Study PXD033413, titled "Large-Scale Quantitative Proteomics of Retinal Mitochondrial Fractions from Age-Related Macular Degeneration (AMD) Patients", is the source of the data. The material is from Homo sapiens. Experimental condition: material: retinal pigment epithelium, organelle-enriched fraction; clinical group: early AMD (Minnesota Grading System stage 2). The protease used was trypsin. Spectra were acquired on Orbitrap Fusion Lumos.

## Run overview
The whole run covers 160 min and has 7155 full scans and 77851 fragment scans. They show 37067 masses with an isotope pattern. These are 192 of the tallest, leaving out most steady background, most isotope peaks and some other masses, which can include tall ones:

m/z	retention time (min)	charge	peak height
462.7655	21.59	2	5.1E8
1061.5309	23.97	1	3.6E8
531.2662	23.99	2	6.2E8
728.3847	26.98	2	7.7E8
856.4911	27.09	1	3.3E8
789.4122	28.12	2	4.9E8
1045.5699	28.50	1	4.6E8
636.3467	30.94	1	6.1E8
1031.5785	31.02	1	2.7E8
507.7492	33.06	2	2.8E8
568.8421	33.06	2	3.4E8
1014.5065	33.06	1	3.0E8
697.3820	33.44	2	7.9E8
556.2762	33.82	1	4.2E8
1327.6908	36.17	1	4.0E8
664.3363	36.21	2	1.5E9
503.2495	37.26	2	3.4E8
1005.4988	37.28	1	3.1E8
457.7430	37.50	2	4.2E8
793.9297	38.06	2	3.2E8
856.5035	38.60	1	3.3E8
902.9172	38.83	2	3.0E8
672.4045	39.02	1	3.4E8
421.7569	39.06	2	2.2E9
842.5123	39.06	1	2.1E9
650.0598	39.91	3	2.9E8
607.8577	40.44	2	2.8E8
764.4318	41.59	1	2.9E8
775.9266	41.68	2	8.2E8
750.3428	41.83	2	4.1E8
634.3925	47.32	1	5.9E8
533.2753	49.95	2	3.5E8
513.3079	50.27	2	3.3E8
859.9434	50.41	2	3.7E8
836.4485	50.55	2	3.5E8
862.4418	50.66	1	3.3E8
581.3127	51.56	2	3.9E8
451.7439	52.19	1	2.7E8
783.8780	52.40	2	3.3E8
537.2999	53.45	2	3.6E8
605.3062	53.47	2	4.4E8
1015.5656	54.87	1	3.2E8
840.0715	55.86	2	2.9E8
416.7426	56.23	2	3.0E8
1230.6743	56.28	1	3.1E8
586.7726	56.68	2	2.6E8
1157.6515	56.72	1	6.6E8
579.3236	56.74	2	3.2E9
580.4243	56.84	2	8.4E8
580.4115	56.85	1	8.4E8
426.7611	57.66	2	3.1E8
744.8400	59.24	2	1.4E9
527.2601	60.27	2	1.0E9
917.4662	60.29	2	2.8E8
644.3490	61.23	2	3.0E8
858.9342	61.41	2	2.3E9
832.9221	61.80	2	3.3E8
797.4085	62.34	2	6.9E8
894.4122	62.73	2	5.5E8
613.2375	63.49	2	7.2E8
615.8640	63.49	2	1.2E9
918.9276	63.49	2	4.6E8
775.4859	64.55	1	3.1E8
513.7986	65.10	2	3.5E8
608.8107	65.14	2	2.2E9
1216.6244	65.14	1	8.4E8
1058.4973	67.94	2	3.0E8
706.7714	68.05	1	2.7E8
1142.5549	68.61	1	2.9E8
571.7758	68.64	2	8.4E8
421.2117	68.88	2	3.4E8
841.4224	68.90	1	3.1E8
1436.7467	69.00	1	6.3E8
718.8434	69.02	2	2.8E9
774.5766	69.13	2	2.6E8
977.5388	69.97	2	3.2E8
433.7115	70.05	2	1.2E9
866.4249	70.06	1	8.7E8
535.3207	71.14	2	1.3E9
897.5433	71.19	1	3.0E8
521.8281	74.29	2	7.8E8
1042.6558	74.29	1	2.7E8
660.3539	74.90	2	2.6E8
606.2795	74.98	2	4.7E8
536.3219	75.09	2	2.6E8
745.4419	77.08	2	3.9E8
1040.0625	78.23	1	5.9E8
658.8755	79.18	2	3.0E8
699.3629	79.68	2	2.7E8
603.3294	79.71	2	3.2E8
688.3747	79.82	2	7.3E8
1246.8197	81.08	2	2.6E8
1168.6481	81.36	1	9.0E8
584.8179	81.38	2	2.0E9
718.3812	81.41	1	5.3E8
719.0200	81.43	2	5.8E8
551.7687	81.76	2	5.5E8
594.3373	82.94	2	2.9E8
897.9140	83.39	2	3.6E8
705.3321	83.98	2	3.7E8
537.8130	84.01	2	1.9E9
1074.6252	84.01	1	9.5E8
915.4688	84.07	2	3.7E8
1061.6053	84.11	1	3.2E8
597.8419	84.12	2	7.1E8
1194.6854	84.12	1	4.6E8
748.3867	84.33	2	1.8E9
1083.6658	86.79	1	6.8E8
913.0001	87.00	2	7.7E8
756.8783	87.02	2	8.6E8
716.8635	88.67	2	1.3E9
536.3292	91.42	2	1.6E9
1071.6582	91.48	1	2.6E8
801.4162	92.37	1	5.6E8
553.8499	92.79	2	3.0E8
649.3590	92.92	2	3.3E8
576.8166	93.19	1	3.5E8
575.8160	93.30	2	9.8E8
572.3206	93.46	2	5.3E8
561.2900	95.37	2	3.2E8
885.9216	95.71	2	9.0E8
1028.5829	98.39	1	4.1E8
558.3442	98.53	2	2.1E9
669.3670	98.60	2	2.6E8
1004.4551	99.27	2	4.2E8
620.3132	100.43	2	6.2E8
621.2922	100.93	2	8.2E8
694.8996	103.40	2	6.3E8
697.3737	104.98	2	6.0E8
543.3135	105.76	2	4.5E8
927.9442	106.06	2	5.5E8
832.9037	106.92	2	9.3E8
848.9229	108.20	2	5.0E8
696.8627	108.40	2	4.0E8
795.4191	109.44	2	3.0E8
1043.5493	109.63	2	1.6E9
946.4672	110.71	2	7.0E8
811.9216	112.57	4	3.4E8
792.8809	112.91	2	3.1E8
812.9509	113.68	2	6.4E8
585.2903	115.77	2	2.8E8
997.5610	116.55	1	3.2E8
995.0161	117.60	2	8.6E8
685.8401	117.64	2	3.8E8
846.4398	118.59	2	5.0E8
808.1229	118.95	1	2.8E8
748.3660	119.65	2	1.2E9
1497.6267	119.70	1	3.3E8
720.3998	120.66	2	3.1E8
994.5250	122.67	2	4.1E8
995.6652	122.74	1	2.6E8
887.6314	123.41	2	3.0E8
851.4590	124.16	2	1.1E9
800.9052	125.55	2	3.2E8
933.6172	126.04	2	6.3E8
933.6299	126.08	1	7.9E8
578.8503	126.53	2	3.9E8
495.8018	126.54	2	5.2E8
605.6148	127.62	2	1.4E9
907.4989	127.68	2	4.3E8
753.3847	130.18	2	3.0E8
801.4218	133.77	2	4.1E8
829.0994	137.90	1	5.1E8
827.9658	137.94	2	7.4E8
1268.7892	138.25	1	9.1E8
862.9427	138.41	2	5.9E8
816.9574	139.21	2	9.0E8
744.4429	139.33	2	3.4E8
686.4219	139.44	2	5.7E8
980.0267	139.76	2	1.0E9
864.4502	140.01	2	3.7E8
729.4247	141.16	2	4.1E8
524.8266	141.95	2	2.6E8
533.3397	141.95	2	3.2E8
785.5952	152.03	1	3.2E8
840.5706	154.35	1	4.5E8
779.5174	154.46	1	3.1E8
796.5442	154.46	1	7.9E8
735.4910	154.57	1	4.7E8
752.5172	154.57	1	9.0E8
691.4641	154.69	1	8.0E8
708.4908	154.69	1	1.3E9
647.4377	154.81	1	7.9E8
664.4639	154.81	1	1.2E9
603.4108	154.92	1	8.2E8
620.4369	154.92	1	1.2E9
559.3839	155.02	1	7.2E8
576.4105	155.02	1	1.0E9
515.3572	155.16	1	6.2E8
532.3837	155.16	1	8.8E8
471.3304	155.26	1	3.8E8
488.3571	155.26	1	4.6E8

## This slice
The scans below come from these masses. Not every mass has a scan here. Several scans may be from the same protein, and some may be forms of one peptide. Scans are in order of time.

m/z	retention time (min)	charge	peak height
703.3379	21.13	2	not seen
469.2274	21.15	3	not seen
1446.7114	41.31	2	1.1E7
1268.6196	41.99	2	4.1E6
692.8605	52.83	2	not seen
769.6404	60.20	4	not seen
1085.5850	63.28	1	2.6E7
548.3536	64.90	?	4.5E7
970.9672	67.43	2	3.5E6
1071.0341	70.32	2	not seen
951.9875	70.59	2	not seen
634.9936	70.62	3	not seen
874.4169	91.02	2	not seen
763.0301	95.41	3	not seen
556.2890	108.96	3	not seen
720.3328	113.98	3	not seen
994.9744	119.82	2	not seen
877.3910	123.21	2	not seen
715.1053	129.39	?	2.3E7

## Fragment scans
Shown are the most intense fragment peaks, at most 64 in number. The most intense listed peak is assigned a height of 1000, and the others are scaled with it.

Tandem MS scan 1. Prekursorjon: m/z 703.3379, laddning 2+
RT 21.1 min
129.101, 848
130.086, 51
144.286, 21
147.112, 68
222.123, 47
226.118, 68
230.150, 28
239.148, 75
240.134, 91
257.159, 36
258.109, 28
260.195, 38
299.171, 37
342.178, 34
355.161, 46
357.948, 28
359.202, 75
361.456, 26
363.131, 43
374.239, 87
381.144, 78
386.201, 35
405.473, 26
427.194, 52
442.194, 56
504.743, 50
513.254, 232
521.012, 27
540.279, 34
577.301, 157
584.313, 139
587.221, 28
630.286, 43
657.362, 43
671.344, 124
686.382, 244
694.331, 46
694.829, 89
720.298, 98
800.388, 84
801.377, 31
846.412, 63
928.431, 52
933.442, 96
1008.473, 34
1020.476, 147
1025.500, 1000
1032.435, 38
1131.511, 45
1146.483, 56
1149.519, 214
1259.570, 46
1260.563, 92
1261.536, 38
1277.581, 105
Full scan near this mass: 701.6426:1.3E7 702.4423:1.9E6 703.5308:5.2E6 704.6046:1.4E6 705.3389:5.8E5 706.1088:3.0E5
Marked peaks:
147.11: y1
260.20: y2
374.24: y3
686.38: y6
846.41: y7
933.44: y8
1020.48: y9
1149.52: y10
1277.58: y11
257.16: b2
386.20: b3
720.30: b6
1032.44: b9
1146.48: b10
1259.57: b11
630.29: b11^2
129.10: y1-H2O
130.09: y1-NH3
1131.51: y10-H2O
1260.56: y11-NH3
239.15: b2-H2O
240.13: b2-NH3
694.33: parent-H2O^2
694.83: parent-NH3^2
427.19: int PSQN
540.28: int PSQNL
Peptide: KQESSC[Carbamidomethyl]PSQNLK
Confidence: very strong

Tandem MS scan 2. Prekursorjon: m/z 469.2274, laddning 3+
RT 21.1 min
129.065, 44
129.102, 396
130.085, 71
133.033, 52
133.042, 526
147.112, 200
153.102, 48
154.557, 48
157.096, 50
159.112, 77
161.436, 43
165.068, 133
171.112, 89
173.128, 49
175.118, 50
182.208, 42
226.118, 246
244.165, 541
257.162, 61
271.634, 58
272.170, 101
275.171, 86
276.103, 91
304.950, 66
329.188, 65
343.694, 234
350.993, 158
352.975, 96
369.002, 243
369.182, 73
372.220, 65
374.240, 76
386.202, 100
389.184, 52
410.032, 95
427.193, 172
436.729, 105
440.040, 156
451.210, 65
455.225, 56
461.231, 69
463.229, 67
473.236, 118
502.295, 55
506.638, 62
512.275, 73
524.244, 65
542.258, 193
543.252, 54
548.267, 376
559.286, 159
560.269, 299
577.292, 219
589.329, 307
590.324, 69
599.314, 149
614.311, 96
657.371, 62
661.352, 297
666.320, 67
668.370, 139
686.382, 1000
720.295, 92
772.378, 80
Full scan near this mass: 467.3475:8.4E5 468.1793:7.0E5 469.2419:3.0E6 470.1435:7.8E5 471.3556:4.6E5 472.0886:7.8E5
The same neutral mass as scan 1, at another charge and at about the same time. The peaks in common include that scan's b2, b3, b6, y1, y3 and y6.
Marked peaks:
147.11: y1
374.24: y3
502.30: y4
589.33: y5
686.38: y6
343.69: y6^2
257.16: b2
386.20: b3
473.24: b4
560.27: b5
720.30: b6
129.10: y1-H2O
130.09: y1-NH3
668.37: y6-H2O
369.18: b3-NH3
455.23: b4-H2O
542.26: b5-H2O
271.63: b5-H2O^2
463.23: parent-H2O^3
427.19: int PSQN
133.04: imm(C(cam))
Peptide: KQESSC[Carbamidomethyl]PSQNLK
Confidence: very strong
Probably co-isolated: M[Oxidation]QLSGEGAK, charge 2, m/z 468.72; its peaks: y3 275.17, b2 276.10, b3 389.18, y5 461.23, y6 548.27, y7 661.35

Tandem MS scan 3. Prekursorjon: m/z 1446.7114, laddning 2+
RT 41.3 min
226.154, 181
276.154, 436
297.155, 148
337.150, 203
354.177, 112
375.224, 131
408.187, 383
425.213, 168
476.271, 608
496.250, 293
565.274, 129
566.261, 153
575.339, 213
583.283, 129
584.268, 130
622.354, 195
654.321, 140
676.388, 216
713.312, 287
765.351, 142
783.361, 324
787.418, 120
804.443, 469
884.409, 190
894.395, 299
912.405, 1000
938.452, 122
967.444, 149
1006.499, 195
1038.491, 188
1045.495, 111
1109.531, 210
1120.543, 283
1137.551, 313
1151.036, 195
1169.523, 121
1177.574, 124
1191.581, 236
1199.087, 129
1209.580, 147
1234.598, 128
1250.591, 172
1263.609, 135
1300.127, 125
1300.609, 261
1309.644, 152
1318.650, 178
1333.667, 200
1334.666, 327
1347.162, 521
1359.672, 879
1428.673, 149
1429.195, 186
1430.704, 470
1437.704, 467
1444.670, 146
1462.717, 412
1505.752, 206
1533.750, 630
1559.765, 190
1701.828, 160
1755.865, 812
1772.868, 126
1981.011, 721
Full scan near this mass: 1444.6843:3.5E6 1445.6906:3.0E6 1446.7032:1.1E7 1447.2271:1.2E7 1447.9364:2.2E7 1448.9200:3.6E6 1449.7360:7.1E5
Marked peaks:
276.15: y2
375.22: y3
476.27: y4
575.34: y5
676.39: y6
804.44: y7
1006.50: y9
1120.54: y10
1191.58: y11
1359.67: y13
1430.70: y14
1559.77: y15
1755.87: y17
1981.01: y19
1199.09: y23^2
1318.65: y26^2
1347.16: y27^2
354.18: b4
425.21: b5
496.25: b6
583.28: b7
654.32: b8
783.36: b9
912.41: b10
1137.55: b12
1234.60: b13
1333.67: b14
1462.72: b15
1533.75: b16
1701.83: b18
1772.87: b19
787.42: y7-NH3
1309.64: y26-H2O^2
337.15: b4-NH3
408.19: b5-NH3
565.27: b7-H2O
566.26: b7-NH3
765.35: b9-H2O
894.40: b10-H2O
1151.04: b24-NH3^2
1250.59: b26-H2O^2
1300.13: b27-H2O^2
1300.61: b27-NH3^2
884.41: a10
1505.75: a16
1437.70: parent-H2O^2
226.15: int PK
297.16: int GPAA
622.35: int PKPVEA
Peptide: AQGPAASAEEPKPVEAPAANSDQTVTVKE
Confidence: very strong

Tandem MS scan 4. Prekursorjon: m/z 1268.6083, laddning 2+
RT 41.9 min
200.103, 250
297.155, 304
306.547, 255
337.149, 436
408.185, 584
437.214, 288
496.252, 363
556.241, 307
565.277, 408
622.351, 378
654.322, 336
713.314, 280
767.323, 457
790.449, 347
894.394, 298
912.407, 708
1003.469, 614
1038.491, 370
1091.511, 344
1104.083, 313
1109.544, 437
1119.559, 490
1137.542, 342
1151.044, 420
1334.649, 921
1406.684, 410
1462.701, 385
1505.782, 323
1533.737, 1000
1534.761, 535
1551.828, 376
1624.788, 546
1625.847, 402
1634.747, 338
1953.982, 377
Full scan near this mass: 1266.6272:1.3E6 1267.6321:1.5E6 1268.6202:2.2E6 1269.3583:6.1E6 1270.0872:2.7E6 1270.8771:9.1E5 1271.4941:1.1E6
Relative to scan 3, this peptide measures about 356.21 Da lighter. Recurring here: that scan's b6, b8, b10, b12, b15 and b16. Shifted by that mass: that scan's y13 to 1003.47 (y10 here).
Marked peaks:
1003.47: y10
200.10: b2
496.25: b6
654.32: b8
912.41: b10
1137.54: b12
1462.70: b15
1533.74: b16
337.15: b4-NH3
408.19: b5-NH3
565.28: b7-H2O
894.39: b10-H2O
1119.56: b12-H2O
1151.04: b24-NH3^2
297.16: int GPAA
Peptide: AQGPAASAEEPKPVEAPAANSDQTVT
Confidence: strong

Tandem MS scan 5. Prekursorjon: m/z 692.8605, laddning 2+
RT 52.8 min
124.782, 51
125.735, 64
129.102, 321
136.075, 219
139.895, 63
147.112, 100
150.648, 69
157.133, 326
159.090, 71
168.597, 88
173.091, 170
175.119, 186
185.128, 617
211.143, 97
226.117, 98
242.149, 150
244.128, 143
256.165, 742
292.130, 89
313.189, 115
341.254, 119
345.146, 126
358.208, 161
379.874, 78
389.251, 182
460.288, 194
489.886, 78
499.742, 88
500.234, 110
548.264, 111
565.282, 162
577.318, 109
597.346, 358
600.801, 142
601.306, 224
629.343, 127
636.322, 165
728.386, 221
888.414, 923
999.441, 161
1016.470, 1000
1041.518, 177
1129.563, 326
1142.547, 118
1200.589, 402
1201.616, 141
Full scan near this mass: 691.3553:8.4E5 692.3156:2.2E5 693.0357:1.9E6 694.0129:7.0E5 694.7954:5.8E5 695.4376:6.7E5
Marked peaks:
175.12: y1
389.25: y3
460.29: y4
597.35: y5
728.39: y6
888.41: y7
1016.47: y8
1129.56: y9
565.28: y9^2
1200.59: y10
600.80: y10^2
636.32: y11^2
185.13: b2
256.17: b3
999.44: y8-NH3
157.13: a2
242.15: int LQ
313.19: int ALQ
Peptide: IAALQC[Carbamidomethyl]MHALTR
Confidence: very strong

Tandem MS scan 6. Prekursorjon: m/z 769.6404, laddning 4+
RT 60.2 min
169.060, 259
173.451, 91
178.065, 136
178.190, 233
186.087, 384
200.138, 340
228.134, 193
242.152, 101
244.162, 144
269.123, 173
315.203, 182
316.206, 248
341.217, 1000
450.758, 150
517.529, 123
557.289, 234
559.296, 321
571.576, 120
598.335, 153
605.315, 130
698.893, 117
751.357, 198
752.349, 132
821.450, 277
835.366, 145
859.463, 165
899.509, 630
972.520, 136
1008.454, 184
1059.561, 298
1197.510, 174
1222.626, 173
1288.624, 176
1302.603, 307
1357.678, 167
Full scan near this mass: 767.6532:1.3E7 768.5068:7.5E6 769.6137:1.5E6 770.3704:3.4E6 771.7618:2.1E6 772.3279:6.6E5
Marked peaks:
244.16: y2
341.22: y3
899.51: y8
186.09: b2
821.45: b8
169.06: b2-NH3
242.15: int QL
559.30: int PPQHV
Peptide: GQLEKPPAPNQAMVVAAAGDAC[Carbamidomethyl]PPQHVPPK
Confidence: weak

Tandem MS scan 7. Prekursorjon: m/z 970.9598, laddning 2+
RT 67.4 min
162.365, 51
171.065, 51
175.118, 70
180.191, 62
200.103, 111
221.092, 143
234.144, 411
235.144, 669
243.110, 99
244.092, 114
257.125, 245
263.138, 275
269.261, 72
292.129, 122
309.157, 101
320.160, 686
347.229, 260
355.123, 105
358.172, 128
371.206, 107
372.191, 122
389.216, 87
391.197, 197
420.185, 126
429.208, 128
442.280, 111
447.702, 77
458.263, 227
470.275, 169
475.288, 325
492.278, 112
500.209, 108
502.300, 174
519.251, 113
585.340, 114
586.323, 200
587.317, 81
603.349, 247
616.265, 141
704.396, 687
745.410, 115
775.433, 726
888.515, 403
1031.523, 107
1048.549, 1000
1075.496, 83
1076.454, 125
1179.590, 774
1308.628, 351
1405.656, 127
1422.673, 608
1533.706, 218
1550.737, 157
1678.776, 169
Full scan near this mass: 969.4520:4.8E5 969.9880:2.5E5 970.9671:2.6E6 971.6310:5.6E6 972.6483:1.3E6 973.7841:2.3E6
Marked peaks:
234.14: y2
347.23: y3
475.29: y4
603.35: y5
704.40: y6
775.43: y7
888.52: y8
1048.55: y9
1179.59: y10
1308.63: y11
1422.67: y12
1550.74: y13
1678.78: y15
263.14: b2
320.16: b3
391.20: b4
519.25: b5
458.26: y4-NH3
585.34: y5-H2O
586.32: y5-NH3
1031.52: y9-NH3
1405.66: y12-NH3
1533.71: y13-NH3
616.27: b6-NH3
235.14: a2
200.10: int AQ
221.09: int YG
243.11: int QN
244.09: int NE
257.13: int QQ
292.13: int YGA
358.17: int TQQ
420.19: int YGAQ
429.21: int ATQQ
Peptide: VYGAQNEMC[Carbamidomethyl]LATQQLSK
Confidence: very strong

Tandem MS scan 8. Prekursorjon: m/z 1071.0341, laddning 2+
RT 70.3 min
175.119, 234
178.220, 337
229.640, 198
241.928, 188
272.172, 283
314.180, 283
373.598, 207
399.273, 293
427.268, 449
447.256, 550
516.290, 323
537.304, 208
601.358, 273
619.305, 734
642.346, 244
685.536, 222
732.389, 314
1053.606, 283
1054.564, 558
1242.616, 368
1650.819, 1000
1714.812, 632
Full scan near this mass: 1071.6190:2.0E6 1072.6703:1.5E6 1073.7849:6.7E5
Marked peaks:
175.12: y1
272.17: y2
516.29: y4
1242.62: y11
1714.81: y15
314.18: b3
427.27: b4
1650.82: y15-CH4SO
399.27: a4
Peptide: KANIPIM[Oxidation]DTGENPEVPFPR
Confidence: strong

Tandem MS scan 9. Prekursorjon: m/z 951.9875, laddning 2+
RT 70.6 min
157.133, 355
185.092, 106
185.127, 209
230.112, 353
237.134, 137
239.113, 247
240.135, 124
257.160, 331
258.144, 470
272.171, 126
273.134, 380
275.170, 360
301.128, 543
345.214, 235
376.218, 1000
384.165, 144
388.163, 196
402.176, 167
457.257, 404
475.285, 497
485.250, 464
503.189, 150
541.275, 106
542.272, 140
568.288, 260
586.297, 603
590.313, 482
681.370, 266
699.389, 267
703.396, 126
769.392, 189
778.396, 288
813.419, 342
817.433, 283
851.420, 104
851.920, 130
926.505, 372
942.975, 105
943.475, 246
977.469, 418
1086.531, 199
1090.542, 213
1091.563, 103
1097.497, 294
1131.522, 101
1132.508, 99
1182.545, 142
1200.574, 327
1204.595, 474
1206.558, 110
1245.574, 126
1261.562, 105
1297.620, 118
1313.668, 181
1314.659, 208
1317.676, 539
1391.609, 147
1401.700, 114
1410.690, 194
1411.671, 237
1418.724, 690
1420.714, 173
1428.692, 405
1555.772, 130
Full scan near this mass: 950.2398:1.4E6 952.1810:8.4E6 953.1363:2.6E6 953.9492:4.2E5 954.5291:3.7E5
Marked peaks:
275.17: y2
376.22: y3
475.29: y4
590.31: y5
703.40: y6
817.43: y7
977.47: y8
1090.54: y9
1204.60: y10
1317.68: y11
1418.72: y12
1555.77: y13
778.40: y13^2
185.13: b2
485.25: b4
586.30: b5
813.42: b7
926.51: b8
1086.53: b9
1200.57: b10
1313.67: b11
1428.69: b12
257.16: y2-H2O
258.14: y2-NH3
1401.70: y12-NH3
769.39: y13-H2O^2
851.42: y14-NH3^2
568.29: b5-H2O
681.37: b6-H2O
1410.69: b12-H2O
1411.67: b12-NH3
157.13: a2
457.26: a4
942.98: parent-H2O^2
943.48: parent-NH3^2
230.11: int TQ
239.11: int HT
273.13: int YH-CO
301.13: int YH
384.17: int YHT-H2O
388.16: int NLC[Carbamidomethyl]
402.18: int YHT
503.19: int C[Carbamidomethyl]NID
851.92: y14-NH3^2 M+1
Peptide: AIYHTLNLC[Carbamidomethyl]NIDVTQK
Confidence: very strong

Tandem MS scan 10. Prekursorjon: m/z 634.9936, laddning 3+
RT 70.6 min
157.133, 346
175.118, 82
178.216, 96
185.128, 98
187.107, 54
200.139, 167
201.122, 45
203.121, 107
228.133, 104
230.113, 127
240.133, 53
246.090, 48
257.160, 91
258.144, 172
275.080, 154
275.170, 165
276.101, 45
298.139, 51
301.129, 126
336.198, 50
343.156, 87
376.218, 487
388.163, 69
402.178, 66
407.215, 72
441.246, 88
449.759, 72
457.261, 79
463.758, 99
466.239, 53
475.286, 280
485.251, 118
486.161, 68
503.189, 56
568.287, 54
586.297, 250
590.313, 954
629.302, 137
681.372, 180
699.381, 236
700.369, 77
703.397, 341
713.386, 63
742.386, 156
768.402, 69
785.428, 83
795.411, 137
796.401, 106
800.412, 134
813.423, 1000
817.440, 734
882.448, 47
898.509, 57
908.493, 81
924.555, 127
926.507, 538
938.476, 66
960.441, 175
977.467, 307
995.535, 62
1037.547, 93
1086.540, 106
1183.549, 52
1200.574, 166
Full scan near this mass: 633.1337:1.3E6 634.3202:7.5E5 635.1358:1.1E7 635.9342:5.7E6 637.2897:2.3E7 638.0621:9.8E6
Same neutral mass as scan 9, in a different charge state and at about the same time. The peaks in common include that scan's b10, y2, y3, y4, y5, y6, y7 and y8.
Marked peaks:
275.17: y2
376.22: y3
475.29: y4
590.31: y5
703.40: y6
817.44: y7
977.47: y8
185.13: b2
485.25: b4
586.30: b5
699.38: b6
813.42: b7
407.22: b7^2
926.51: b8
463.76: b8^2
1086.54: b9
1200.57: b10
257.16: y2-H2O
258.14: y2-NH3
800.41: y7-NH3
960.44: y8-NH3
568.29: b5-H2O
681.37: b6-H2O
795.41: b7-H2O
796.40: b7-NH3
908.49: b8-H2O
1183.55: b10-NH3
157.13: a2
785.43: a7
898.51: a8
200.14: int LN-CO
201.12: int VT
228.13: int LN
230.11: int TQ
275.08: int C[Carbamidomethyl]N
301.13: int YH
388.16: int NLC[Carbamidomethyl]
402.18: int YHT
466.24: int HTLN
503.19: int C[Carbamidomethyl]NID
Peptide: AIYHTLNLC[Carbamidomethyl]NIDVTQK
Confidence: very strong

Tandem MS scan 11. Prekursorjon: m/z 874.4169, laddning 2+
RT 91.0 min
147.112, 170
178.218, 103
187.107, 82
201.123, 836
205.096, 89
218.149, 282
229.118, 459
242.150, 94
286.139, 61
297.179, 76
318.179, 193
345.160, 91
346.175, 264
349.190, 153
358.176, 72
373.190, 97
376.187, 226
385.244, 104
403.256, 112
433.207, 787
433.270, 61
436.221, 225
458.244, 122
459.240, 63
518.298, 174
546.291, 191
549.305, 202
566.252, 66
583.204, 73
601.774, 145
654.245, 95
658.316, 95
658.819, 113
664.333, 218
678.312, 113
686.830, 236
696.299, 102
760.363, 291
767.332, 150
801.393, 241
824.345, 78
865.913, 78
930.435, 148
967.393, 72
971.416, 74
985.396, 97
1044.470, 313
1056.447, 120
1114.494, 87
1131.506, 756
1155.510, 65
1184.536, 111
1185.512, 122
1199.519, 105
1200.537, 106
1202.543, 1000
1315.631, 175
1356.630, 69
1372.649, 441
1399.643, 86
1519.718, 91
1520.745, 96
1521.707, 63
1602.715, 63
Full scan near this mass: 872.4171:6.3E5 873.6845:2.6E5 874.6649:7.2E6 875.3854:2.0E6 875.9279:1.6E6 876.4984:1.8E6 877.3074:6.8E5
Marked peaks:
147.11: y1
218.15: y2
349.19: y3
436.22: y4
549.31: y5
664.33: y6
801.39: y7
930.44: y8
1044.47: y9
1131.51: y10
566.25: y10^2
1202.54: y11
601.77: y11^2
1315.63: y12
658.32: y12^2
1372.65: y13
686.83: y13^2
1519.72: y14
760.36: y14^2
229.12: b2
376.19: b3
433.21: b4
546.29: b5
1199.52: b11
1399.64: b13
1184.54: y11-H2O
1185.51: y11-NH3
678.31: y13-NH3^2
358.18: b3-H2O
201.12: a2
518.30: a5
865.91: parent-NH3^2
205.10: int FG
242.15: int GLA
318.18: int LFG
658.82: y12^2 M+1
Peptide: DLFGLASNEHDLSMAK
Confidence: very strong

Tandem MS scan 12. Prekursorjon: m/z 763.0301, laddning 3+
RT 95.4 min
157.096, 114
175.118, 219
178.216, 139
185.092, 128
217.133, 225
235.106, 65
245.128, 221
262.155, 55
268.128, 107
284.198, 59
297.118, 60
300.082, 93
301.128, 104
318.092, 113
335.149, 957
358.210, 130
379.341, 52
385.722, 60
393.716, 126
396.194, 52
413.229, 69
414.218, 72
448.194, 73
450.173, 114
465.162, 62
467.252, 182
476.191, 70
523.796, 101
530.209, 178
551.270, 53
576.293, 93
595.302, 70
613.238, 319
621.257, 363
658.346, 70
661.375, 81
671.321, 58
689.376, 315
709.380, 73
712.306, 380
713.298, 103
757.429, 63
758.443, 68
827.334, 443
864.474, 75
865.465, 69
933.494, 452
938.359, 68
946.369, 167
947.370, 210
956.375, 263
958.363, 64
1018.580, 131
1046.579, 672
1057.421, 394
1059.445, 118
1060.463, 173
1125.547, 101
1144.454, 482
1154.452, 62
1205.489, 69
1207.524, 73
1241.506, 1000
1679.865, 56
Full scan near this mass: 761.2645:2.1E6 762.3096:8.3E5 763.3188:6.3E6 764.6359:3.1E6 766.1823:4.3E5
Marked peaks:
175.12: y1
335.15: y2
450.17: y3
613.24: y4
712.31: y5
827.33: y6
956.38: y7
1057.42: y8
1144.45: y9
1241.51: y10
621.26: y10^2
413.23: b3
576.29: b4
689.38: b5
393.72: b6^2
933.49: b7
467.25: b7^2
1046.58: b8
523.80: b8^2
938.36: y7-H2O
661.38: a5
1018.58: a8
157.10: int PS-CO
185.09: int PS
217.13: int PF-CO
245.13: int PF
301.13: int HY
358.21: int LPF
448.19: int FHY
530.21: int PSTED
Peptide: KFHYLPFLPSTEDVYDC[Carbamidomethyl]R
Confidence: very strong

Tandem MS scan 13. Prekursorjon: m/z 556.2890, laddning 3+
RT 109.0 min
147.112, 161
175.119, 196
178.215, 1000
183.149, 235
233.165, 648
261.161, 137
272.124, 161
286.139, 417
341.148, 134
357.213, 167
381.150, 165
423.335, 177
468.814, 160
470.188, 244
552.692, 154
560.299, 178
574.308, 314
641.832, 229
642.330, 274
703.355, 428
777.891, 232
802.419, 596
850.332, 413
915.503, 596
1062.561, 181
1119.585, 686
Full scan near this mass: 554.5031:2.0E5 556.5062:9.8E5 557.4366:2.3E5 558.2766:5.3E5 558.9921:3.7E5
Marked peaks:
175.12: y1
574.31: y4
703.36: y5
802.42: y6
915.50: y7
1062.56: y8
1119.59: y9
560.30: y9^2
641.83: y10^2
286.14: b3
233.17: int FL-CO
261.16: int FL
272.12: int GDV
642.33: y10^2 M+1
Peptide: IGDVYGFLVEHYVR
Confidence: very strong

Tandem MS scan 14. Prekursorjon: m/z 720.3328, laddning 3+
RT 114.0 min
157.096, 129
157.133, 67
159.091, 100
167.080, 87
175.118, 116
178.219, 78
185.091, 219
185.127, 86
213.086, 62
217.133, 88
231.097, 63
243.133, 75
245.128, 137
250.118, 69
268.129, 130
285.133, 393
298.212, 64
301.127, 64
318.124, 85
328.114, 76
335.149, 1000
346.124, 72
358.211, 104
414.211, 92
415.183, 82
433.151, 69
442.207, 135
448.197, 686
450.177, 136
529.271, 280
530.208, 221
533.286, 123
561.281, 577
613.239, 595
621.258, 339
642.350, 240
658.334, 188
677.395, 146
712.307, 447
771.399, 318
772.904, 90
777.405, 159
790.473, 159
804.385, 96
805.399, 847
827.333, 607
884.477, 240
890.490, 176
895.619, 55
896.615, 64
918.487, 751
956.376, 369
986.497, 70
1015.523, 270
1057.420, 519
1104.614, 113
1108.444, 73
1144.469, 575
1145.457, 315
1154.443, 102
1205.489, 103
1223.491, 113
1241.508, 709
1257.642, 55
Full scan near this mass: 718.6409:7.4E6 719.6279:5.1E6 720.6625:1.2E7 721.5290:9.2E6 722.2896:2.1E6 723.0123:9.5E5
Relative to scan 12, this peptide measures about 128.09 Da lighter. Shared peaks include scan 12's y3, y4, y5, y6, y7, y8, y10 and y10^2. Shifted by that mass: that scan's b3 to 285.13 (b2 here), b4 to 448.20 (b3 here), b5 to 561.28 (b4 here), b7 to 805.40 (b6 here), b8 to 918.49 (b7 here).
Marked peaks:
175.12: y1
335.15: y2
450.18: y3
613.24: y4
712.31: y5
827.33: y6
956.38: y7
1057.42: y8
1241.51: y10
621.26: y10^2
285.13: b2
448.20: b3
561.28: b4
658.33: b5
805.40: b6
918.49: b7
318.12: y2-NH3
433.15: y3-NH3
1223.49: y10-H2O
533.29: a4
777.41: a6
890.49: a7
157.10: int PS-CO
167.08: int PS-H2O
185.09: int PS
213.09: int TE-H2O
217.13: int PF-CO
231.10: int TE
245.13: int PF
301.13: int HY
328.11: int TED-H2O
346.12: int TED
358.21: int LPF
414.21: int HYL
415.18: int PSTE
530.21: int PSTED
Peptide: FHYLPFLPSTEDVYDC[Carbamidomethyl]R
Confidence: very strong

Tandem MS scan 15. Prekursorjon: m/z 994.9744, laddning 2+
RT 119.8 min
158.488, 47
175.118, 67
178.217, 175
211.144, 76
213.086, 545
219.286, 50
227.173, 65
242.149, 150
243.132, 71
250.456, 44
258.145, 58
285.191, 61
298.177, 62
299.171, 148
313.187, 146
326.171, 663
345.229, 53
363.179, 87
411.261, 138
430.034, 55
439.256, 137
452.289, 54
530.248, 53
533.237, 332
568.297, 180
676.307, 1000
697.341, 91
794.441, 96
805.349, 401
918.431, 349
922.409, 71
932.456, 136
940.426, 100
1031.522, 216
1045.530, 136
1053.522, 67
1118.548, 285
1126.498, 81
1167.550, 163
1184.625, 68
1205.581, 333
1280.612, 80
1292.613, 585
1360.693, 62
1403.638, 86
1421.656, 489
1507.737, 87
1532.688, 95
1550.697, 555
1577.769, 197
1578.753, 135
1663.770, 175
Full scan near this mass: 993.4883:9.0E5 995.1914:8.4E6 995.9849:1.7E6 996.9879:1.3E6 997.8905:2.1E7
Marked peaks:
175.12: y1
363.18: y3
676.31: y6
805.35: y7
918.43: y8
1031.52: y9
1118.55: y10
1205.58: y11
1292.61: y12
1421.66: y13
1550.70: y14
1663.77: y15
213.09: b2
326.17: b3
439.26: b4
568.30: b5
697.34: b6
1403.64: y13-H2O
1532.69: y14-H2O
940.43: b9-H2O
298.18: a3
411.26: a4
227.17: int LL
243.13: int LE
Peptide: PDLLEESSSLLEPSEMGR
Confidence: very strong

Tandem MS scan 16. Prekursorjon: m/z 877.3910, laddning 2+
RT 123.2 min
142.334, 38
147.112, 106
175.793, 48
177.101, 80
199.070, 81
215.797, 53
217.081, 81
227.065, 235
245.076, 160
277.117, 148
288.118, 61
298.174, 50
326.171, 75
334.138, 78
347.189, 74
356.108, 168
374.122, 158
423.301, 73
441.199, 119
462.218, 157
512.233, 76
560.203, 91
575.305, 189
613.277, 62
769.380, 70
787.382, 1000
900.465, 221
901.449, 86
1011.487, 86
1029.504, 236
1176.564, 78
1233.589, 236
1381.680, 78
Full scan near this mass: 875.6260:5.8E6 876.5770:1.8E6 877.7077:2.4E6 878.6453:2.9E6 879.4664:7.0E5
Marked peaks:
147.11: y1
347.19: y3
462.22: y4
575.31: y5
787.38: y7
900.47: y8
1029.50: y9
1176.56: y10
1233.59: y11
245.08: b2
374.12: b3
769.38: y7-H2O
1011.49: y9-H2O
227.07: b2-H2O
356.11: b3-H2O
560.20: b5-H2O
217.08: a2
277.12: int EF
326.17: int IPD
334.14: int EFG
441.20: int PDID
512.23: int PDIDA
Peptide: EDEFGFEIPDIDAEK
Confidence: very strong

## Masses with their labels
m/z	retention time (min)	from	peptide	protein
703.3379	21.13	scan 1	KQESSC[Carbamidomethyl]PSQNLK	APPL2
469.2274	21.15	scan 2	KQESSC[Carbamidomethyl]PSQNLK	APPL2
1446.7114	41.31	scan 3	AQGPAASAEEPKPVEAPAANSDQTVTVKE	BASP1
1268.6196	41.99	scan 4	AQGPAASAEEPKPVEAPAANSDQTVT	BASP1
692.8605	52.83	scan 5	IAALQC[Carbamidomethyl]MHALTR	MMS19
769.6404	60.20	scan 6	GQLEKPPAPNQAMVVAAAGDAC[Carbamidomethyl]PPQHVPPK (uncertain)	TBC1D10A, if the peptide is right
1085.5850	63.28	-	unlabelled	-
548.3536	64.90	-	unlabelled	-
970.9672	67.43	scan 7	VYGAQNEMC[Carbamidomethyl]LATQQLSK	APPL2
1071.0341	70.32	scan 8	KANIPIM[Oxidation]DTGENPEVPFPR	ATP6V0A1
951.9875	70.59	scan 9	AIYHTLNLC[Carbamidomethyl]NIDVTQK	ATP6V0A1
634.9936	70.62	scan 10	AIYHTLNLC[Carbamidomethyl]NIDVTQK	ATP6V0A1
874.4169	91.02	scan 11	DLFGLASNEHDLSMAK	APPL2
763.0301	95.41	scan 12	KFHYLPFLPSTEDVYDC[Carbamidomethyl]R	HLA-DRA
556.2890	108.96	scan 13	IGDVYGFLVEHYVR	IFT140
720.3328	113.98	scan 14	FHYLPFLPSTEDVYDC[Carbamidomethyl]R	HLA-DRA
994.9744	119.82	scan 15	PDLLEESSSLLEPSEMGR	ATP6V0A1
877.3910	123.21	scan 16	EDEFGFEIPDIDAEK	NDUFAB1
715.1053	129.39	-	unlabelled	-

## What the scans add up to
- Scans 1, 2, 7 and 11: 3 peptides of DCC-interacting protein 13-beta (APPL2, Q8NEU8). These scans cover residues 47-63, 131-146 and 407-418 of its 664 residues.
- Scans 3 and 4: 2 peptides of Brain acid soluble protein 1 (BASP1, P80723). These scans cover residues 199-227 of its 227 residues.
- Scans 8, 9, 10 and 15: 3 peptides of V-type proton ATPase 116 kDa subunit a 1 (ATP6V0A1, Q93050). These scans cover residues 74-92, 145-162 and 302-317 of its 837 residues.
- Scans 12 and 14: 2 peptides of HLA class II histocompatibility antigen, DR alpha chain (HLA-DRA, P01903). These scans cover residues 172-189 of its 254 residues.